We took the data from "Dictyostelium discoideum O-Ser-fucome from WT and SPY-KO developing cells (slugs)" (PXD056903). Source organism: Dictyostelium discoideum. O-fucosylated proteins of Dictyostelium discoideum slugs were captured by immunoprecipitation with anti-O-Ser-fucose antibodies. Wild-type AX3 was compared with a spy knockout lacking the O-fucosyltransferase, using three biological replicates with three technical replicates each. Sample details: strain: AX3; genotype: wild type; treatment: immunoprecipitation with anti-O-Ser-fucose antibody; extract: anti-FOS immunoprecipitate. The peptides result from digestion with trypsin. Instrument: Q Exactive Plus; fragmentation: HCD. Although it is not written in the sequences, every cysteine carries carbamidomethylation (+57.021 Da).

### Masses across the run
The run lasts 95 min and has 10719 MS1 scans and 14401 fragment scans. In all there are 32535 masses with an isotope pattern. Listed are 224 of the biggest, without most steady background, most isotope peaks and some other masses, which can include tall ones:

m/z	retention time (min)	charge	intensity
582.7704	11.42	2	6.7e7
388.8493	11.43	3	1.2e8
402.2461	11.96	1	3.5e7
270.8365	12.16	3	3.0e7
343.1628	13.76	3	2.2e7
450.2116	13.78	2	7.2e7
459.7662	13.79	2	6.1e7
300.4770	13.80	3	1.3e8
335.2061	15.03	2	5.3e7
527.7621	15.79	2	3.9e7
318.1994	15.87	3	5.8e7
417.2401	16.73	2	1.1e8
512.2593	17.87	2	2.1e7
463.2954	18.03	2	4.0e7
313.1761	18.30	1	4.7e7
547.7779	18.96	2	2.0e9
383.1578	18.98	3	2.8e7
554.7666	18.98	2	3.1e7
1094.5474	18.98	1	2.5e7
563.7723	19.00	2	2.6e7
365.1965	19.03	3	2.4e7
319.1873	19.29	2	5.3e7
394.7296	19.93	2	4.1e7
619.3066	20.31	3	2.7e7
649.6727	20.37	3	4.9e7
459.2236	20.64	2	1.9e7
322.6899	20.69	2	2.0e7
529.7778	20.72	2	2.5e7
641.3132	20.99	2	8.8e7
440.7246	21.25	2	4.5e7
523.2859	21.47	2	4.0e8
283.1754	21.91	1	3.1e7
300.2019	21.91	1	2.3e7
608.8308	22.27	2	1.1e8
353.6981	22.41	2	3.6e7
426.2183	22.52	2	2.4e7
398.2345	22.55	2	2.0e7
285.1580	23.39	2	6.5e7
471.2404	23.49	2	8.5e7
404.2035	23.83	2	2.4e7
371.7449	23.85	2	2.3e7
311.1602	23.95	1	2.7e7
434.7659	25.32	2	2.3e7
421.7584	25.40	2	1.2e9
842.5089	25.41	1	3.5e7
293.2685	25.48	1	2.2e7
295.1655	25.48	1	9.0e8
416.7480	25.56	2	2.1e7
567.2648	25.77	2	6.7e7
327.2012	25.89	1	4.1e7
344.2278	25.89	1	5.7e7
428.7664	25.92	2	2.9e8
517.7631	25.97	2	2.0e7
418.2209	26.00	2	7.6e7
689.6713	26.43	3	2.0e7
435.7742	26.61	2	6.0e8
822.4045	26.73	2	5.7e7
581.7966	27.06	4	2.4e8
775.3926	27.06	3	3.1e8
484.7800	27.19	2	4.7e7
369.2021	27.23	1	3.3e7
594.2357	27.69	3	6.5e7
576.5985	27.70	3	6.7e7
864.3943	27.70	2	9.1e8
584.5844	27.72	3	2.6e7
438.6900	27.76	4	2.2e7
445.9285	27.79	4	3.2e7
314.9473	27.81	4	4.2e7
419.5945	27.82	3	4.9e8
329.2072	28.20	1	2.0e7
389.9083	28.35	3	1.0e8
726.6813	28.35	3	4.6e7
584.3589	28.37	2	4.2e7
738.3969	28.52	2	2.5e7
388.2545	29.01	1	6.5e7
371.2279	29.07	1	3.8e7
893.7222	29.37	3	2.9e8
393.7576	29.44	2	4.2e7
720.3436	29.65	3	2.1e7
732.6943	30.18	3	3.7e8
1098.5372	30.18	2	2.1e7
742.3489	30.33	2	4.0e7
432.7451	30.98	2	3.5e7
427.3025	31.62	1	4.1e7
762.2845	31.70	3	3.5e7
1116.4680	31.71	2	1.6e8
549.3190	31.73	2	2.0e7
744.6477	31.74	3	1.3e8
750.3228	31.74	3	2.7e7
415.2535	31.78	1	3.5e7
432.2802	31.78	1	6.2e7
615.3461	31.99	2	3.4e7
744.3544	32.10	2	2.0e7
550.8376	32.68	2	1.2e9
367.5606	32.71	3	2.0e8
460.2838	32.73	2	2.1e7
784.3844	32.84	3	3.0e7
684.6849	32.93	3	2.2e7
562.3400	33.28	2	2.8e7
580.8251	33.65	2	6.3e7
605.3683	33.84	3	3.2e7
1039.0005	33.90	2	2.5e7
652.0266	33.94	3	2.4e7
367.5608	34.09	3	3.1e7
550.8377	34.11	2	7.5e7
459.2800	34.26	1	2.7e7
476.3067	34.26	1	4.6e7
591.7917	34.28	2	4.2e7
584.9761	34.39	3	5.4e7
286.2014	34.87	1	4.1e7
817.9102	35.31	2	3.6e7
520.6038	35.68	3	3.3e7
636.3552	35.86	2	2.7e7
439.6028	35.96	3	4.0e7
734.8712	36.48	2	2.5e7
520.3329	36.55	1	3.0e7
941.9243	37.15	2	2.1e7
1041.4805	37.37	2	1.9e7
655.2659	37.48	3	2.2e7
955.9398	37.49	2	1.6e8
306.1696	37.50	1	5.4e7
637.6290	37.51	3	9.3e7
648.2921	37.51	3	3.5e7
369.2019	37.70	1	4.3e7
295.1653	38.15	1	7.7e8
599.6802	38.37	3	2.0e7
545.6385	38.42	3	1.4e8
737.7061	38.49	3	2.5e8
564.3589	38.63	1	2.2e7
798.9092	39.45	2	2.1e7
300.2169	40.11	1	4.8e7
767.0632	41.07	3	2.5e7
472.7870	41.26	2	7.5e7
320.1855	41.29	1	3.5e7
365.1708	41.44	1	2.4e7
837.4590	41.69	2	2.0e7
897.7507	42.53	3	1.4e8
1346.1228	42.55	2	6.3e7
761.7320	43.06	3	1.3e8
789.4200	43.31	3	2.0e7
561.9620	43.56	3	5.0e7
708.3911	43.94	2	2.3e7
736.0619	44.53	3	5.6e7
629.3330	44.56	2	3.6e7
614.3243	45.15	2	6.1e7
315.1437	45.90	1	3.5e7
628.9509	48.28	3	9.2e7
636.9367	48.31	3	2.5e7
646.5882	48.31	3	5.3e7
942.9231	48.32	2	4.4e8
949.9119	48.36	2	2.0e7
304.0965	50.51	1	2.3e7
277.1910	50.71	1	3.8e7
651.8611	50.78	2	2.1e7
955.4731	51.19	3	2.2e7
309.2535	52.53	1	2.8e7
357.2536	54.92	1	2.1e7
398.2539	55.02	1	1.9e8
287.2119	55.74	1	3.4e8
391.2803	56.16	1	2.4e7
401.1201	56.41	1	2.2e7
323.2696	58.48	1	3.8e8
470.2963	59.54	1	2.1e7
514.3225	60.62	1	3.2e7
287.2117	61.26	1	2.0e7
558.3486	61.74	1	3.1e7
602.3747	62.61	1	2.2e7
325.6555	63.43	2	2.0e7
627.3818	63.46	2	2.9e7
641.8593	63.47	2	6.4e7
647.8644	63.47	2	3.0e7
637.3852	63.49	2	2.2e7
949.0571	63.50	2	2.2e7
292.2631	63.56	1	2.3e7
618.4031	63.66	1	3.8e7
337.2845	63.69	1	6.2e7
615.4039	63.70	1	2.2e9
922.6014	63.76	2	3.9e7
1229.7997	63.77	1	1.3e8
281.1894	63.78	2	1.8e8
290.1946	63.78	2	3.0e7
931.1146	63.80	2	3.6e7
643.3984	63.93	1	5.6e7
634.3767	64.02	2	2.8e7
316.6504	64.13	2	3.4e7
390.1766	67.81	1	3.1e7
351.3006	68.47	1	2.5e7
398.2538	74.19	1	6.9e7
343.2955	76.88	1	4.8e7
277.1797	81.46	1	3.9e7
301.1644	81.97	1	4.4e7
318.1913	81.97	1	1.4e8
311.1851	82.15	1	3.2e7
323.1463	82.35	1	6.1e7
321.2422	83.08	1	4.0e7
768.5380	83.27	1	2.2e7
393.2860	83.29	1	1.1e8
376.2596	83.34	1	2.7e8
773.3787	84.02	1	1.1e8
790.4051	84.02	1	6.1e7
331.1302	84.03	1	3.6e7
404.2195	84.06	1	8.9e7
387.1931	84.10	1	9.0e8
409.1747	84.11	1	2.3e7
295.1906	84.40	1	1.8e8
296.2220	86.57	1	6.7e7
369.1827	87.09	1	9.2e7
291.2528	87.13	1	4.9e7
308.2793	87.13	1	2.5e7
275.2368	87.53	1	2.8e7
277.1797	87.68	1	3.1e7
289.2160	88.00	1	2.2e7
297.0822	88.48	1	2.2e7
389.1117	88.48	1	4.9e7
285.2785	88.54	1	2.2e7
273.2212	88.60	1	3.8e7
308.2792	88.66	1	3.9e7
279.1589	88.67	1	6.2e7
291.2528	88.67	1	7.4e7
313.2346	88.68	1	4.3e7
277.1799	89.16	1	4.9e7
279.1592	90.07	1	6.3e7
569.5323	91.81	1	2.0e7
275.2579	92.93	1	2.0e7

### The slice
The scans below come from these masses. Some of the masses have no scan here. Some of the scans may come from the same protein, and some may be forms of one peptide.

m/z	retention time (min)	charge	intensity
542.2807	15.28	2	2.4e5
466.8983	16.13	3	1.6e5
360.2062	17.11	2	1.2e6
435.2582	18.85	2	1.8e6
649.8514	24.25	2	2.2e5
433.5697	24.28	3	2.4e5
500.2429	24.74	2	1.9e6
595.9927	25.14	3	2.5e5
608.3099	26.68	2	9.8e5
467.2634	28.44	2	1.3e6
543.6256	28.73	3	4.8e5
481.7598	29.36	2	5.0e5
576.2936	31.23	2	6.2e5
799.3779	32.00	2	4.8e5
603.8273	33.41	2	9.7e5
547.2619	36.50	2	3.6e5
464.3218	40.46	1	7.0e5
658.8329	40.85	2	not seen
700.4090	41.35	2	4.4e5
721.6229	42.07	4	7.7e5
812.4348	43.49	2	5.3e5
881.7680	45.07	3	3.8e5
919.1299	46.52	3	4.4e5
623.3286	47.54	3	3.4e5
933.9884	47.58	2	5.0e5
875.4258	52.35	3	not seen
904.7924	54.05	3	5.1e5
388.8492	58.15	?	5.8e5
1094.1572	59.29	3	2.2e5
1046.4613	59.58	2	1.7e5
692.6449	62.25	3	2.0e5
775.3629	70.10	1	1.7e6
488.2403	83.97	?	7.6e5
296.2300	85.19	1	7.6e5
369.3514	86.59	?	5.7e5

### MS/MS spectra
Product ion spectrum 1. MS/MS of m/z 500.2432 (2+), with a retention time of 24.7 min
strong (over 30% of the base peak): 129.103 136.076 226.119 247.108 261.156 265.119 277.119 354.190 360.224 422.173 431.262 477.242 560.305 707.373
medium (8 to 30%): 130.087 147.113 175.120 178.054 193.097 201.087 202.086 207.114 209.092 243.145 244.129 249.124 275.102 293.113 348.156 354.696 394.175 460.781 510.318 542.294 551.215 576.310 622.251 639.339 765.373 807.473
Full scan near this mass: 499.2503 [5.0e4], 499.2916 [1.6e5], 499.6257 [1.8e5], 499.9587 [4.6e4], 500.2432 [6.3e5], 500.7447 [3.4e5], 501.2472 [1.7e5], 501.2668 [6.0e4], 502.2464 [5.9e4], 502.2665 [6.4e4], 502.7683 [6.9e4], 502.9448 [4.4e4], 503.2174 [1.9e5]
Proposed peptide: EYFEAVNK (near certain)
From: Peroxiredoxin-4 (prdx4, Q555L5)
Fragment matches:
y1 147.113
y2 261.156
y3 360.224
y4 431.262
y5 560.305
y6 707.373
y6^2 354.190
b2 293.113
y1-18 129.103
y1-17 130.087
y2-18 243.145
y2-17 244.129
y5-18 542.294
b2-18 275.102
b3-18 422.173
b4-18 551.215
b5-18 622.251
a2 265.119
internal EA 201.087
internal FE-28 249.124
internal FE 277.119
internal FEA 348.156
imm. Y 136.076

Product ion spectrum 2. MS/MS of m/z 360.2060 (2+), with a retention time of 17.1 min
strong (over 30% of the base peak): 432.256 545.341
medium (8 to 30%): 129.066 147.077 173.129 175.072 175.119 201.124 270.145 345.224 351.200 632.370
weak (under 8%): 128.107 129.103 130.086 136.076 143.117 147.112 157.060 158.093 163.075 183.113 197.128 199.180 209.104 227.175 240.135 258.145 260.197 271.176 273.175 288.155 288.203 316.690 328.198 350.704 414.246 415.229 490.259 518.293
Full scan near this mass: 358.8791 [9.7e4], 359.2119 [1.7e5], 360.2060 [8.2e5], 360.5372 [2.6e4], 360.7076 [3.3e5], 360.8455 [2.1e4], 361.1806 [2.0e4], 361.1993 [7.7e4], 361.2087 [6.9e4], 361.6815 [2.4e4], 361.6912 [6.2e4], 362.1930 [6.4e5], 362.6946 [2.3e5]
Proposed peptide: SSISGIR (near certain)
From: Putative uncharacterized protein DDB_G0288137 (DDB_G0288137, Q54JD2)
Fragment matches:
y1 175.119
y2 288.203
y3 345.224
y4 432.256
y5 545.341
y5^2 273.175
y6 632.370
y6^2 316.690
b2 175.072
b3 288.155
y1-17 158.093
y2-17 271.176
y3-17 328.198
y4-18 414.246
y4-17 415.229
b2-18 157.060
b3-18 270.145
a2 147.077
prec-18^2 351.200
internal SI-28 173.129
internal SI-18 183.113
internal SI 201.124
internal ISG-18 240.135
internal ISG 258.145

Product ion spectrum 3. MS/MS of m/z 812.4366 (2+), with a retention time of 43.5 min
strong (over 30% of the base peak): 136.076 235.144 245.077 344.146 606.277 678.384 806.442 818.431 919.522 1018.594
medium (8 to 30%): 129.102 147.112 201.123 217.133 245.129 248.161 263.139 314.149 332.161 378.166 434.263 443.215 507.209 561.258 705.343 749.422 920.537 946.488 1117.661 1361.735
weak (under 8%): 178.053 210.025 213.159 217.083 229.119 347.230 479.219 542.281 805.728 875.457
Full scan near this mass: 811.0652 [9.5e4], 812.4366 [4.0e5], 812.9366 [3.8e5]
Proposed peptide: YVDEVVIGAPFSVTK (near certain)
From: Ethanolamine-phosphate cytidylyltransferase (pctA, Q55BZ4)
Fragment matches:
y1 147.112
y2 248.161
y3 347.230
y4 434.263
y6 678.384
y7 749.422
y8 806.442
y9 919.522
y10 1018.594
y11 1117.661
y13 1361.735
b2 263.139
b3 378.166
b4 507.209
b5 606.277
b6 705.343
b7 818.431
b8 875.457
b9 946.488
y1-18 129.102
b2-18 245.129
a2 235.144
internal VT 201.123
internal VI 213.159
internal DE-28 217.083
internal EV 229.119
internal DE 245.077
internal PFS-18 314.149
internal PFS 332.161
internal VDE 344.146
internal VDEV 443.215
imm. Y 136.076

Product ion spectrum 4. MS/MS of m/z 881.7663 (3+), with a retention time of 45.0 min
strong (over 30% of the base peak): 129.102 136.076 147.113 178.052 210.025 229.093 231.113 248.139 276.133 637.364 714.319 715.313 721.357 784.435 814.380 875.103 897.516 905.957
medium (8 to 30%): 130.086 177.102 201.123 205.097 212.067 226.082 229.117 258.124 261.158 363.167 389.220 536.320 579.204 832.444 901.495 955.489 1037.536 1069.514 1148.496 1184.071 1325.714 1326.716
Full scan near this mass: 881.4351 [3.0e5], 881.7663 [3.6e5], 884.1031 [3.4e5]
Proposed peptide: QFLDNNVNNQEEADLIFTNFKK at M+2 (very likely)
From: Putative uncharacterized protein DDB_G0289159 (DDB_G0289159, Q54HX2)
Fragment matches:
y1 147.113
y4 536.320
y5 637.364
y6 784.435
y7 897.516
y11 1325.714
y15^2 905.957
y16^2 955.489
y18^2 1069.514
b2 276.133
b3 389.220
y1-18 129.102
y1-17 130.086
b2-18 258.124
b6-18 714.319
b6-17 715.313
b7-17 814.380
a2 248.139
prec-18^3 875.103
internal LD-28 201.123
internal NN 229.093
internal LD 229.117
internal FL 261.158
internal FTN 363.167
y11 isotope 1326.716

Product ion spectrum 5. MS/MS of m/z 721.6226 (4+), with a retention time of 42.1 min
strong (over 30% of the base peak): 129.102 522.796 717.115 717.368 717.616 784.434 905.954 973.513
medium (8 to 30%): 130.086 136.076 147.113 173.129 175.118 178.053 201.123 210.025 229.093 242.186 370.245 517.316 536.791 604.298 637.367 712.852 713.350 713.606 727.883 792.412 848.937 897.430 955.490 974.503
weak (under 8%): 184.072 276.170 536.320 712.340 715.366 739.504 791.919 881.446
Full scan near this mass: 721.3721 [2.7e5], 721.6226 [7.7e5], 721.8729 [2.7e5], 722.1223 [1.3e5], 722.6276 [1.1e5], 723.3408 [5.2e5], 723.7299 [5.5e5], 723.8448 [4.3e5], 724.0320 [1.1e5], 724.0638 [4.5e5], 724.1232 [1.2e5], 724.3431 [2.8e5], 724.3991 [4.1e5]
Proposed peptide: LKQFLDNNVNNQEEADLIFTNFKK at M+1 (near certain)
From: Putative uncharacterized protein DDB_G0289159 (DDB_G0289159, Q54HX2)
Fragment matches:
y1 147.113
y4 536.320
y5 637.367
y6 784.434
y12^2 727.883
y13^2 791.919
y14^2 848.937
y15^2 905.954
y15^3 604.298
y16^2 955.490
y18^3 713.350
b2 242.186
b3 370.245
b4 517.316
b8 973.513
b9^2 536.791
y1-18 129.102
y1-17 130.086
y15-17^2 897.430
prec-17^4 717.115
internal NN 229.093
internal FK 276.170
prec-17^4 isotope 717.368
prec-17^4 2nd isotope 717.616

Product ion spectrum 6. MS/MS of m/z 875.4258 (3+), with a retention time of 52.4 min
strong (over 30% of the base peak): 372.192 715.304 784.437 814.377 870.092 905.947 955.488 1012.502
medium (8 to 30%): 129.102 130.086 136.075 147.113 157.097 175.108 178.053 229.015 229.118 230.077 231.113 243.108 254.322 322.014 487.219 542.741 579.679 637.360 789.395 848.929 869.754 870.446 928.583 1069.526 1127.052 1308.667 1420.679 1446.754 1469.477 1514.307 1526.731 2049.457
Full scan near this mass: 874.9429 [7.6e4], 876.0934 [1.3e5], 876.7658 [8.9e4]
Proposed peptide: [Gln->pyro-Glu]-QFLDNNVNNQEEADLIFTNFKK (very likely)
From: Putative uncharacterized protein DDB_G0289159 (DDB_G0289159, Q54HX2)
Fragment matches:
y1 147.113
y5 637.360
y6 784.437
y14^2 848.929
y15^2 905.947
y16^2 955.488
y17^2 1012.502
y18^2 1069.526
y19^2 1127.052
y20^3 789.395
b3 372.192
b4 487.219
b6 715.304
b7 814.377
y1-18 129.102
y1-17 130.086
y11-17 1308.667
a2 231.113
prec-17^3 869.754
internal LD 229.118
internal DN 230.077
internal NQ 243.108
prec-17^3 isotope 870.092

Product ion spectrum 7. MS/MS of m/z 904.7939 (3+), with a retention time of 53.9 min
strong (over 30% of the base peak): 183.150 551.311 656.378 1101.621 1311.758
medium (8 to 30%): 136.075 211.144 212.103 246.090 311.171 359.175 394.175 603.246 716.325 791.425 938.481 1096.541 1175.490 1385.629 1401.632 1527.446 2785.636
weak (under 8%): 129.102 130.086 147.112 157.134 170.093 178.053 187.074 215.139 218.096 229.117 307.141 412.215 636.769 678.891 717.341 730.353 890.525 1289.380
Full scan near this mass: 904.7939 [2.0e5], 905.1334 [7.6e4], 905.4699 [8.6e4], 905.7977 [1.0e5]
Proposed peptide: NMIEDIGESDSPIPLPNVTSTILEK (very likely)
From: SCF ubiquitin ligase complex protein SKP1a (fpaA, P52285)
Fragment matches:
y1 147.112
y8 890.525
y10 1101.621
y10^2 551.311
y12 1311.758
y12^2 656.378
b2 246.090
b3 359.175
b5 603.246
b6 716.325
b13 1401.632
y1-18 129.102
y1-17 130.086
a2 218.096
internal PI-28 183.150
internal PI 211.144
internal PN 212.103
internal TI 215.139
internal DI 229.117
internal PNV 311.171

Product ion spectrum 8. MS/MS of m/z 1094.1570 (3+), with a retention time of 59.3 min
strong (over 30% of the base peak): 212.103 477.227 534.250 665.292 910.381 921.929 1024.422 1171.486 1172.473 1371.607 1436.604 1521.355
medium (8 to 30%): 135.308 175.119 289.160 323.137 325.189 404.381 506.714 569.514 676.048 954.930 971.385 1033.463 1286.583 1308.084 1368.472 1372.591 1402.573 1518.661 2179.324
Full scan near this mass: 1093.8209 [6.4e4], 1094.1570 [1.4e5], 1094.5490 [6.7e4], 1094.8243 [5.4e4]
Proposed peptide: SDNPSTTTTQTSSQPNLFSIFNNMMGGMNR at M+2 (very likely)
From: Putative uncharacterized protein DDB_G0289159 (DDB_G0289159, Q54HX2)
Fragment matches:
y1 175.119
y2 289.160
y4 477.227
y5 534.250
y6 665.292
y8 910.381
y9 1024.422
y10 1171.486
y12 1371.607
y13 1518.661
y16^2 921.929
b10 1033.463
b14 1436.604
internal NP 212.103
internal PNL 325.189

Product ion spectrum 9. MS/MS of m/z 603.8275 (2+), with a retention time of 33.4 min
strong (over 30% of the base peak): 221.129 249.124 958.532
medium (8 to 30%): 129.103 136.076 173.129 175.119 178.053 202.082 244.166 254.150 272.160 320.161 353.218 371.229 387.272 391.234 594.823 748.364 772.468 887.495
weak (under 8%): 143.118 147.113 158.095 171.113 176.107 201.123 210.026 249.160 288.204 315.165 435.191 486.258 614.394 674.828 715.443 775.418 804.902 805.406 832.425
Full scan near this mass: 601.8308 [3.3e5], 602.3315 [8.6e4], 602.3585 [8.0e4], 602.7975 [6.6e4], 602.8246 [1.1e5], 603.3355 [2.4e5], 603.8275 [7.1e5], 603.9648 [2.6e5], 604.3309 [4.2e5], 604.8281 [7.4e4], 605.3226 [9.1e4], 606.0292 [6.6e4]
Proposed peptide: TFADGTNIVIR (near certain)
From: Putative uncharacterized protein DDB_G0288137 (DDB_G0288137, Q54JD2)
Fragment matches:
y1 175.119
y2 288.204
y3 387.272
y5 614.394
y6 715.443
y7 772.468
y8 887.495
y9 958.532
b2 249.124
b3 320.161
b4 435.191
y1-17 158.095
a2 221.129
prec-18^2 594.823

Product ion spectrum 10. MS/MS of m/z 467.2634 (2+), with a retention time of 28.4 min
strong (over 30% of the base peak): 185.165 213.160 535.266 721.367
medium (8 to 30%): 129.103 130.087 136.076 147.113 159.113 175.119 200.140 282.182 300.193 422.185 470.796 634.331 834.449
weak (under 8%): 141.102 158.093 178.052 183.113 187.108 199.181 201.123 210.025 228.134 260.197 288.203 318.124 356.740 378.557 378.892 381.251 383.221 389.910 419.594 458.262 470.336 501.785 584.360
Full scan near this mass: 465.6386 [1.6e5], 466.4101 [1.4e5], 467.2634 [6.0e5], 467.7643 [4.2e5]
Proposed peptide: VLSVLSCR (near certain)
From: Ethanolamine-phosphate cytidylyltransferase (pctA, Q55BZ4)
Fragment matches:
y1 175.119
y3 422.185
y4 535.266
y5 634.331
y6 721.367
y7 834.449
b2 213.160
b3 300.193
y1-17 158.093
y2-17 318.124
b3-18 282.182
b4-18 381.251
a2 185.165
prec-18^2 458.262
internal SV-28 159.113
internal LS-18 183.113
internal SV 187.108
internal LS 201.123

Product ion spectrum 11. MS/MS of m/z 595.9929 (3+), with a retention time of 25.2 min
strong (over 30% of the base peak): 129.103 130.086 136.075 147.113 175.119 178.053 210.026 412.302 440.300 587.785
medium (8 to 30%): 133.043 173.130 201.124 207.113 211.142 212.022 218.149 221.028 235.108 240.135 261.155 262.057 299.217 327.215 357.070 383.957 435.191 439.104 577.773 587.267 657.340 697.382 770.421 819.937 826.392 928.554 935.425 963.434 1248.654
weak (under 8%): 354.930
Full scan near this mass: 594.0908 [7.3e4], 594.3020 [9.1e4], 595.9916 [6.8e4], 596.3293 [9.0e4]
Proposed peptide: RGLLPCCGSTVRPIAK at M+1 (very likely)
From: Putative uncharacterized protein DDB_G0288137 (DDB_G0288137, Q54JD2)
Fragment matches:
y1 147.113
y2 218.149
y9 928.554
b3 327.215
b4 440.300
b6 697.382
b15^2 819.937
y1-18 129.103
y1-17 130.086
y2-17 201.124
a3 299.217
a4 412.302
imm. C(cam) 133.043

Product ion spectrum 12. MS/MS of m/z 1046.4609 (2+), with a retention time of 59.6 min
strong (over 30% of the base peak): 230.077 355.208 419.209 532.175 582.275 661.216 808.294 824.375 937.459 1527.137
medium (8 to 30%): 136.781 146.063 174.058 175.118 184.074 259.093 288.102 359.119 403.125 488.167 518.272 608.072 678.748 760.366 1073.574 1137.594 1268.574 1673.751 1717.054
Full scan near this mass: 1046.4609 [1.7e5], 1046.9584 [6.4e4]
Proposed peptide: [Acetyl]-MNDEEFFSLLNQYPM[Oxidation]R (near certain)
From: Putative uncharacterized protein DDB_G0289159 (DDB_G0289159, Q54HX2)
Fragment matches:
y1 175.118
y3 419.209
y4 582.275
y6 824.375
y7 937.459
y9 1137.594
b1 174.058
b2 288.102
b3 403.125
b4 532.175
b5 661.216
b6 808.294
b10 1268.574
y3-64 355.208
y4-64 518.272
y9-64 1073.574
a1 146.063
internal ND 230.077
internal EE 259.093
internal NDE 359.119
internal NDEE 488.167

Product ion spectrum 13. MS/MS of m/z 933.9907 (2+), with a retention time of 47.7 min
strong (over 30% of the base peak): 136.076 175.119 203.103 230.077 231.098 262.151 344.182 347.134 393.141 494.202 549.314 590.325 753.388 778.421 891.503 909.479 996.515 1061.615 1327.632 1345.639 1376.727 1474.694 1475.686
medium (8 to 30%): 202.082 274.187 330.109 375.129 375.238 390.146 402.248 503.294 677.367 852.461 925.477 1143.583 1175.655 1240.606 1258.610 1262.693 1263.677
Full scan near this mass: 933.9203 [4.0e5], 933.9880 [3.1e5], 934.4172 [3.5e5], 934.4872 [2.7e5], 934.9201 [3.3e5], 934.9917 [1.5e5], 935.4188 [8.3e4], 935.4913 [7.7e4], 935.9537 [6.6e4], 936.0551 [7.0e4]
Proposed peptide: TELFNSNGLITQFQVR (near certain)
From: Putative uncharacterized protein DDB_G0288137 (DDB_G0288137, Q54JD2)
Fragment matches:
y1 175.119
y2 274.187
y3 402.248
y4 549.314
y5 677.367
y6 778.421
y7 891.503
y9 1061.615
y10 1175.655
y11 1262.693
y12 1376.727
b2 231.098
b3 344.182
a2 203.103
prec-17^2 925.477
internal NS 202.082

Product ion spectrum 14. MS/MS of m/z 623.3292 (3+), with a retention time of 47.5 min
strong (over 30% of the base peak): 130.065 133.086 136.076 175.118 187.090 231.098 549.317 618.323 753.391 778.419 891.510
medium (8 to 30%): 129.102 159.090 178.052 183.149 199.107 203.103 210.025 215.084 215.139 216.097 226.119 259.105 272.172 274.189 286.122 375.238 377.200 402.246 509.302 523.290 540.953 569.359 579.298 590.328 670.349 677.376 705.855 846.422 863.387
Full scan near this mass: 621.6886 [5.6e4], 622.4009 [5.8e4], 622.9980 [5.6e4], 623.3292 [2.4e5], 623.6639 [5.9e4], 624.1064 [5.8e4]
Proposed peptide: TELFNSNGLITQFQVR at M+1 (near certain)
From: Putative uncharacterized protein DDB_G0288137 (DDB_G0288137, Q54JD2)
Fragment matches:
y1 175.118
y2 274.189
y3 402.246
y4 549.317
y5 677.376
y6 778.419
y7 891.510
b2 231.098
b8 863.387
y13-18^2 753.391
a2 203.103
internal IT 215.139
internal SNG 259.105

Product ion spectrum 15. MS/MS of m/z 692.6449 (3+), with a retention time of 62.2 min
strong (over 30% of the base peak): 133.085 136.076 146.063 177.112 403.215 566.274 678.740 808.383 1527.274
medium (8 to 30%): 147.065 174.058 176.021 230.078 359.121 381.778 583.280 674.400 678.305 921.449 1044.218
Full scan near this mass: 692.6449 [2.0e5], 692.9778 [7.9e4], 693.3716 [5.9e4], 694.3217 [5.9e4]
Against scan 12, this peptide measures about 15.99 Da lighter. Recurring here: that scan's b1. Moved by the same mass: that scan's y3 to 403.215, y4 to 566.274, y6 to 808.383, y7 to 921.449.
Proposed peptide: [Acetyl]-MNDEEFFSLLNQYPMR (very likely)
From: Putative uncharacterized protein DDB_G0289159 (DDB_G0289159, Q54HX2)
Fragment matches:
y3 403.215
y4 566.274
y6 808.383
y7 921.449
b1 174.058
a1 146.063
internal ND 230.078
internal NDE 359.121
imm. Y 136.076

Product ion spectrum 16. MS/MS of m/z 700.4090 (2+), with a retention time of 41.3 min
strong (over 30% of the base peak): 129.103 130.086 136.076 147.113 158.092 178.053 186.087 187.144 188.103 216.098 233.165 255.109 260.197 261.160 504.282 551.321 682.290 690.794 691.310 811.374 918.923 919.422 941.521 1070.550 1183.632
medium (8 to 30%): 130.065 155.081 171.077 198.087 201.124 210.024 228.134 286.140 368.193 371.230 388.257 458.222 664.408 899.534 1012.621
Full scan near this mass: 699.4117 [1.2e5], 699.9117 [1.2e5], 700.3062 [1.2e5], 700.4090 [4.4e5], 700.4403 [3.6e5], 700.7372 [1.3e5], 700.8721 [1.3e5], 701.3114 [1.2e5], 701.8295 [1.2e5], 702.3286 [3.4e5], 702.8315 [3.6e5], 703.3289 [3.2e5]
Proposed peptide: NASLINNINLAIK at M+2 (very likely)
From: ATPase subunit 8 (atp8, A9CLV7)
Fragment matches:
y1 147.113
y2 260.197
y8 899.534
y9 1012.621
b2 186.087
y1-18 129.103
y1-17 130.086
b3-18 255.109
b4-18 368.193
a2 158.092

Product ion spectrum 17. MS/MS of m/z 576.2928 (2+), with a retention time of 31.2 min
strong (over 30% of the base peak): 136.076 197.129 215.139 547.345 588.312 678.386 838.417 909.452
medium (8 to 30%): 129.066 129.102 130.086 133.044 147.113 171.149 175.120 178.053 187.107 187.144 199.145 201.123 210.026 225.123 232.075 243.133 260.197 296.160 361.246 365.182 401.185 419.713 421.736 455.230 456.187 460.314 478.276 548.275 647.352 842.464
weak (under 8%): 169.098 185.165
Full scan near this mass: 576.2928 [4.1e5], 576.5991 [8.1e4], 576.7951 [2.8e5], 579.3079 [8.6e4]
Proposed peptide: EIACMSVTIK (near certain)
From: SCF ubiquitin ligase complex protein SKP1a (fpaA, P52285) (or a close relative)
Fragment matches:
y1 147.113
y2 260.197
y3 361.246
y4 460.314
y5 547.345
y6 678.386
y7 838.417
y7^2 419.713
y8 909.452
y8^2 455.230
b2 243.133
y1-18 129.102
y1-17 130.086
b2-18 225.123
b3-18 296.160
b4-18 456.187
a2 215.139
internal SV-18 169.098
internal SV 187.107
internal VT 201.123
internal AC 232.075
imm. C(cam) 133.044

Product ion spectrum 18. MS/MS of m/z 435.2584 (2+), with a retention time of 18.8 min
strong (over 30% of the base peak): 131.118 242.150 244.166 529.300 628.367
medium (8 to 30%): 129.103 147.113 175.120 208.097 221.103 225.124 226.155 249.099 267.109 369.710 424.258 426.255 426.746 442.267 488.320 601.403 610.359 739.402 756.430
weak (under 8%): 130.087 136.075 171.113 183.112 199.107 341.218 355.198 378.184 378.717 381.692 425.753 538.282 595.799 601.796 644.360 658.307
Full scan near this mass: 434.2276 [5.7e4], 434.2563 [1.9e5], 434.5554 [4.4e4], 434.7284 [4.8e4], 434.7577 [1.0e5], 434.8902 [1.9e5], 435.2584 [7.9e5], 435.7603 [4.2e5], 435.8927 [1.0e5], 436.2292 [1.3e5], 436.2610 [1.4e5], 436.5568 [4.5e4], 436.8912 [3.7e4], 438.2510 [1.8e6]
Proposed peptide: LQVSPTPK (near certain)
From: Putative uncharacterized protein DDB_G0288137 (DDB_G0288137, Q54JD2)
Fragment matches:
y1 147.113
y2 244.166
y4 442.267
y5 529.300
y6 628.367
y7 756.430
y7^2 378.717
b2 242.150
b3 341.218
y1-18 129.103
y1-17 130.087
y2-18 226.155
y4-18 424.258
y6-18 610.359
y7-17 739.402
y7-18^2 369.710
b2-17 225.124
prec-18^2 426.255
prec-17^2 426.746
internal PT-28 171.113
internal PT 199.107

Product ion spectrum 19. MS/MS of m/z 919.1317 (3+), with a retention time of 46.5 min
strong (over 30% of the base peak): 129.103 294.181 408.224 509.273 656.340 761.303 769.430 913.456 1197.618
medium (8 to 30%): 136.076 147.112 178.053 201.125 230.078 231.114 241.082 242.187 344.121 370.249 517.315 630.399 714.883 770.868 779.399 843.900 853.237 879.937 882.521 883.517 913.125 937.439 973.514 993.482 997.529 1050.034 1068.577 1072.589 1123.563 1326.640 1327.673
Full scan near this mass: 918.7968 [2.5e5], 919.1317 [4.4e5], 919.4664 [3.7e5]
Proposed peptide: LKQFLDNNVNNQEEADLIFTNFK at M+1 (near certain)
From: Putative uncharacterized protein DDB_G0289159 (DDB_G0289159, Q54HX2)
Fragment matches:
y1 147.112
y2 294.181
y3 408.224
y4 509.273
y5 656.340
y6 769.430
y7 882.521
y8 997.529
y9 1068.577
y10 1197.618
y11 1326.640
b2 242.187
b3 370.249
b4 517.315
b5 630.399
b8 973.514
b9 1072.589
b13^2 779.399
b14^2 843.900
b17^2 993.482
b18^2 1050.034
b19^2 1123.563
y1-18 129.103
b13-17^2 770.868
prec-17^3 913.125
internal DN 230.078
internal DNN 344.121
y7 isotope 883.517
prec-17^3 isotope 913.456

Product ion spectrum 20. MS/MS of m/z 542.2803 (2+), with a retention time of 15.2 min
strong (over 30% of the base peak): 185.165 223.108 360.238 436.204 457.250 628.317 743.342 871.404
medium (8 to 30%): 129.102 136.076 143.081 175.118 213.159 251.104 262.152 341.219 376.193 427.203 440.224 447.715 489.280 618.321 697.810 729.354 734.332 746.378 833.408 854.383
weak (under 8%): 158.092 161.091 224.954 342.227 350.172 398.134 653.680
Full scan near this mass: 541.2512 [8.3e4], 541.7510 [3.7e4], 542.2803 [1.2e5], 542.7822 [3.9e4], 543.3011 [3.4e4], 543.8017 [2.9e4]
Proposed peptide: LVQDGNPANR (very likely)
From: Drebrin-like protein (abpE-1, Q557J6)
Fragment matches:
y1 175.118
y4 457.250
y6 628.317
y7 743.342
y8 871.404
y8^2 436.204
b2 213.159
b3 341.219
y1-17 158.092
y4-17 440.224
y8-17 854.383
y8-18^2 427.203
a2 185.165
Probable second peptide in the scan: STM[Oxidation]QELNSR [z=2] - y2 262.152, y3 376.193, y4 489.280, y5 618.321, y6 746.378

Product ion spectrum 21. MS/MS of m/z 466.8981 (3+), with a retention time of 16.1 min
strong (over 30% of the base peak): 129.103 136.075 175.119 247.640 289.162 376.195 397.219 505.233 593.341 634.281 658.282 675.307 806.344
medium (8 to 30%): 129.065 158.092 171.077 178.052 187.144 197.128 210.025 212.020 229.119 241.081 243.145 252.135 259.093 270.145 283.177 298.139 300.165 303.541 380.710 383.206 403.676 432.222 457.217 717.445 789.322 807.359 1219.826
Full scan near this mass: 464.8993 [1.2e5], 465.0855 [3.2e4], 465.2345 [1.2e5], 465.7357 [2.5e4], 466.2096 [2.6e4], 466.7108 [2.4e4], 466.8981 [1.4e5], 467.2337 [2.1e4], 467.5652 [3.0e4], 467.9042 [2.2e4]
Proposed peptide: NKGPPVMNEQER (near certain)
From: Ethanolamine-phosphate cytidylyltransferase (pctA, Q55BZ4)
Fragment matches:
y1 175.119
y3 432.222
y5 675.307
y6 806.344
y6^2 403.676
b2 243.145
b3 300.165
b4 397.219
b5^2 247.640
b6 593.341
y1-17 158.092
y5-17 658.282
y6-17 789.322
internal PV 197.128
internal GPP 252.135
internal KGP 283.177

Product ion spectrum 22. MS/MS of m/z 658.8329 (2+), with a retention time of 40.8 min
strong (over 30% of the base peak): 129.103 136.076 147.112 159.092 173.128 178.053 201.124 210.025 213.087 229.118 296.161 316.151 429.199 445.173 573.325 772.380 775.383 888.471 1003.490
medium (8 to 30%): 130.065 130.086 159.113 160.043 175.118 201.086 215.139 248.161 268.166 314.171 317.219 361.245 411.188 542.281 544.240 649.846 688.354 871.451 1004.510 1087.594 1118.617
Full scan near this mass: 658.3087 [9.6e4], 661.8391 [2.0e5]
Proposed peptide: [Acetyl]-ASLDISDPDITK (near certain)
From: Drebrin-like protein (abpE-1, Q557J6)
Fragment matches:
y1 147.112
y2 248.161
y3 361.245
y5 573.325
y6 688.354
y7 775.383
y8 888.471
y9 1003.490
b2 201.086
b3 314.171
b4 429.199
b5 542.281
y1-18 129.103
y1-17 130.086
y8-17 871.451
b3-18 296.161
b4-18 411.188
internal SLD 316.151

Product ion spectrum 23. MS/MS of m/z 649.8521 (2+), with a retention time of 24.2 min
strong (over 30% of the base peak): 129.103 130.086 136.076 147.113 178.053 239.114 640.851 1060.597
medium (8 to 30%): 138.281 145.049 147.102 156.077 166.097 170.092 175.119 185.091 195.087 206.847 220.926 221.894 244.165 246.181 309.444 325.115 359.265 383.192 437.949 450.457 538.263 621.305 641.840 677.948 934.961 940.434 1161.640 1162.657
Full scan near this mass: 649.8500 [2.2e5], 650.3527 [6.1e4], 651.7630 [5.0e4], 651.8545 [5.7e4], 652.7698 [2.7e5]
Proposed peptide: HTEGLTATEIVK (very likely)
From: Ethanolamine-phosphate cytidylyltransferase (pctA, Q55BZ4)
Fragment matches:
y1 147.113
y2 246.181
y3 359.265
y10 1060.597
y11 1161.640
b2 239.114
b5 538.263
b9 940.434
y1-18 129.103
y1-17 130.086
b6-18 621.305
prec-18^2 640.851

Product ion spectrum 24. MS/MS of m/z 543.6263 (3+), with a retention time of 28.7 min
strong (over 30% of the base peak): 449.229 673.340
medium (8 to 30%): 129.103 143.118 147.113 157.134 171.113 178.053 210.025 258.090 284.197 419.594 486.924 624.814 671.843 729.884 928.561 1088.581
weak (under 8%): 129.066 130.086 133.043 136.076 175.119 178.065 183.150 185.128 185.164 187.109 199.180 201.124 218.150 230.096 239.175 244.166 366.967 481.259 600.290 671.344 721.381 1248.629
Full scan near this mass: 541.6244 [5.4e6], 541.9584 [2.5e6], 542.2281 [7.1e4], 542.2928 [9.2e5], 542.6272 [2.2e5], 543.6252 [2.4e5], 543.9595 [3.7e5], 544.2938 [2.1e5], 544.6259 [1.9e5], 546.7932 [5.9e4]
Proposed peptide: GLLPCCGSTVRPIAK (near certain)
From: Putative uncharacterized protein DDB_G0288137 (DDB_G0288137, Q54JD2)
Fragment matches:
y1 147.113
y2 218.150
y9 928.561
y10 1088.581
y11 1248.629
y11^2 624.814
y12^2 673.340
y12^3 449.229
y13^2 729.884
y13^3 486.924
b2 171.113
b3 284.197
y1-18 129.103
y1-17 130.086
y2-17 201.124
a2 143.118
internal IA-28 157.134
internal IA 185.128
internal PC-28 230.096
internal PC 258.090
imm. C(cam) 133.043

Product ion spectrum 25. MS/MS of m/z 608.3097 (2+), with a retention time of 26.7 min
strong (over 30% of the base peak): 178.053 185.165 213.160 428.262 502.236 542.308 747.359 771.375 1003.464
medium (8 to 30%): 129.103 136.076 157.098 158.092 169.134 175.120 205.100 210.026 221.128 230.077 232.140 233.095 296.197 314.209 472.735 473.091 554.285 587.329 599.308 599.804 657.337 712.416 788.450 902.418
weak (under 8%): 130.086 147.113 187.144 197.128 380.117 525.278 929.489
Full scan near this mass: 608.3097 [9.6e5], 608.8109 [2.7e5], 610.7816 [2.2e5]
Proposed peptide: VITMNDNPVGR (near certain)
From: Peroxiredoxin-4 (prdx4, Q555L5)
Fragment matches:
y1 175.120
y2 232.140
y4 428.262
y5 542.308
y6 657.337
y7 771.375
y8 902.418
y9 1003.464
y9^2 502.236
b2 213.160
b3 314.209
y1-17 158.092
y5-17 525.278
b3-18 296.197
a2 185.165
prec-18^2 599.308
prec-17^2 599.804
internal VG-28 129.103
internal VG 157.098
internal PV-28 169.134
internal PV 197.128
internal TM-28 205.100
internal ND 230.077
internal TM 233.095

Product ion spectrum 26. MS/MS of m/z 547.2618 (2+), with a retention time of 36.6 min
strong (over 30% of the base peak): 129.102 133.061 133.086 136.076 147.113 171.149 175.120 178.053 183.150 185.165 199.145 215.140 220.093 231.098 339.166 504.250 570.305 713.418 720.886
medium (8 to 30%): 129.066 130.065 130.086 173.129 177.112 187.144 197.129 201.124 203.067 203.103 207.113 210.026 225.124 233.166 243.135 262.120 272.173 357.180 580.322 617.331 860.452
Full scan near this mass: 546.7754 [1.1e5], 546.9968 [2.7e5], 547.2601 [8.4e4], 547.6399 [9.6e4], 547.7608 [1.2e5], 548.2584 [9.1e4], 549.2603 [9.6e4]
Proposed peptide: EINFIEQSN (very likely)
From: Ethanolamine-phosphate cytidylyltransferase (pctA, Q55BZ4)
Fragment matches:
y1 133.061
y2 220.093
b2 243.135
b3 357.180
b4 504.250
b5 617.331
y2-17 203.067
b2-18 225.124
b3-18 339.166
a2 215.140

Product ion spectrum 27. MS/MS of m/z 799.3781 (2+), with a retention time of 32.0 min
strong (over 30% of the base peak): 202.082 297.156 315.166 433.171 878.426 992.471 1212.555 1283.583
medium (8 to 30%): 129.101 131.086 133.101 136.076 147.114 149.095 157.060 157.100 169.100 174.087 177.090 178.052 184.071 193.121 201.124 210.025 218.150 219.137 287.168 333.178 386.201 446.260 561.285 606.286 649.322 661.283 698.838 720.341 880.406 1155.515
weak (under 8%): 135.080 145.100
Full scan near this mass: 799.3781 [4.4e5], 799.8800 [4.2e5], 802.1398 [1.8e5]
Proposed peptide: NSIAGYNPGYDIDAK (near certain)
From: Uncharacterized protein (DDB_G0268360, Q55G38)
Fragment matches:
y1 147.114
y2 218.150
y3 333.178
y4 446.260
y5 561.285
y8 878.426
y9 992.471
y10 1155.515
y11 1212.555
y12 1283.583
y13^2 698.838
b2 202.082
b3 315.166
b4 386.201
b6 606.286
b7 720.341
y1-18 129.101
y2-17 201.124
b2-18 184.071
b3-18 297.156
a2 174.087
a3 287.168
internal PGYD 433.171
internal PGYDID 661.283
imm. Y 136.076

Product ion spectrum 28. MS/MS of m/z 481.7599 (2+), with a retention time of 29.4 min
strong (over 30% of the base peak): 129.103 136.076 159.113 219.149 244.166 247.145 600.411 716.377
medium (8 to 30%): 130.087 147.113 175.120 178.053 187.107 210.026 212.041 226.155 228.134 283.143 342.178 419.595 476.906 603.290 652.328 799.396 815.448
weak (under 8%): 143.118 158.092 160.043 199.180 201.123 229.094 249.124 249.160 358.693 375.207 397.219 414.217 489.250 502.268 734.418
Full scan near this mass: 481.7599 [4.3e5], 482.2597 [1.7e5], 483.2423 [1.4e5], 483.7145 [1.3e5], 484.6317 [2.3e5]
Proposed peptide: FVINNMPK (near certain)
From: Drebrin-like protein (abpE-1, Q557J6)
Fragment matches:
y1 147.113
y2 244.166
y3 375.207
y4 489.250
y5 603.290
y6 716.377
y6^2 358.693
y7 815.448
b2 247.145
y1-18 129.103
y1-17 130.087
y2-18 226.155
a2 219.149
internal IN 228.134
internal NN 229.094
internal INN 342.178

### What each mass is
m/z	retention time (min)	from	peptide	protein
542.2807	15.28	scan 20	LVQDGNPANR	abpE-1
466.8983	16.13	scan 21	NKGPPVMNEQER	pctA
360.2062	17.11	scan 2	SSISGIR	DDB_G0288137
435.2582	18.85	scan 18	LQVSPTPK	DDB_G0288137
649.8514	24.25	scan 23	HTEGLTATEIVK	pctA
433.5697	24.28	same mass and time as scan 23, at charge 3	HTEGLTATEIVK	pctA
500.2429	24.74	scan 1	EYFEAVNK	prdx4
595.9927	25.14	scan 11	RGLLPCCGSTVRPIAK at M+1	DDB_G0288137
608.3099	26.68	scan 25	VITMNDNPVGR	prdx4
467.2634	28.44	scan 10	VLSVLSCR	pctA
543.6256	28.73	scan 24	GLLPCCGSTVRPIAK	DDB_G0288137
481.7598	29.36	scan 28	FVINNMPK	abpE-1
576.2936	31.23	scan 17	EIACMSVTIK	fpaA (or a close relative)
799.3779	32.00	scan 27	NSIAGYNPGYDIDAK	Uncharacterized protein (Q55G38)
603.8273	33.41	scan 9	TFADGTNIVIR	DDB_G0288137
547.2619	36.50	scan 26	EINFIEQSN	pctA
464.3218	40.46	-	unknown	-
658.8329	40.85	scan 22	[Acetyl]-ASLDISDPDITK	abpE-1
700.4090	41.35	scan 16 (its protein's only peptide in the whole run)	NASLINNINLAIK at M+2	atp8 (rests on one peptide)
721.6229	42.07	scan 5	LKQFLDNNVNNQEEADLIFTNFKK at M+1	DDB_G0289159
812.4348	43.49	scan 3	YVDEVVIGAPFSVTK	pctA
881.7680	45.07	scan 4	QFLDNNVNNQEEADLIFTNFKK at M+2	DDB_G0289159
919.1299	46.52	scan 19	LKQFLDNNVNNQEEADLIFTNFK at M+1	DDB_G0289159
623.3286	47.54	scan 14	TELFNSNGLITQFQVR at M+1	DDB_G0288137
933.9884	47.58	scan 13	TELFNSNGLITQFQVR	DDB_G0288137
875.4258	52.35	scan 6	[Gln->pyro-Glu]-QFLDNNVNNQEEADLIFTNFKK	DDB_G0289159
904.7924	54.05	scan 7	NMIEDIGESDSPIPLPNVTSTILEK	fpaA
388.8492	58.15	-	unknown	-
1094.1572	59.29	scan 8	SDNPSTTTTQTSSQPNLFSIFNNMMGGMNR at M+2	DDB_G0289159
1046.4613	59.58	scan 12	[Acetyl]-MNDEEFFSLLNQYPM[Oxidation]R	DDB_G0289159
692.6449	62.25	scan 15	[Acetyl]-MNDEEFFSLLNQYPMR	DDB_G0289159
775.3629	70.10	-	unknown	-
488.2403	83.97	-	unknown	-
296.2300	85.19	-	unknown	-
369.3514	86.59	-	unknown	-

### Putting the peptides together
- Scans 1 and 25: 2 peptides of Peroxiredoxin-4 (prdx4, Q555L5). These scans cover residues 200-210 and 252-259 of its 259 residues.
- Scans 2, 9, 11, 13, 14, 18 and 24: 6 peptides of Putative uncharacterized protein DDB_G0288137 (DDB_G0288137, Q54JD2). These scans cover residues 30-45, 59-81, 89-96 and 144-154 of its 321 residues.
- Scans 3, 10, 21, 23 and 26: 5 peptides of Ethanolamine-phosphate cytidylyltransferase (pctA, Q55BZ4). These scans cover residues 52-63, 256-278, 321-332 and 352-360 of its 360 residues.
- Scans 4, 5, 6, 8, 12, 15 and 19: 5 peptides of Putative uncharacterized protein DDB_G0289159 (DDB_G0289159, Q54HX2). These scans cover residues 1-46 and 75-98 of its 110 residues.
- Scans 7 and 17: 2 peptides of SCF ubiquitin ligase complex protein SKP1a (fpaA, P52285). These scans cover residues 19-53 of its 162 residues. 1 of the peptides could also come from a close relative.
- Scans 20, 22 and 28: 3 peptides of Drebrin-like protein (abpE-1, Q557J6). These scans cover residues 2-13, 17-26 and 69-76 of its 481 residues.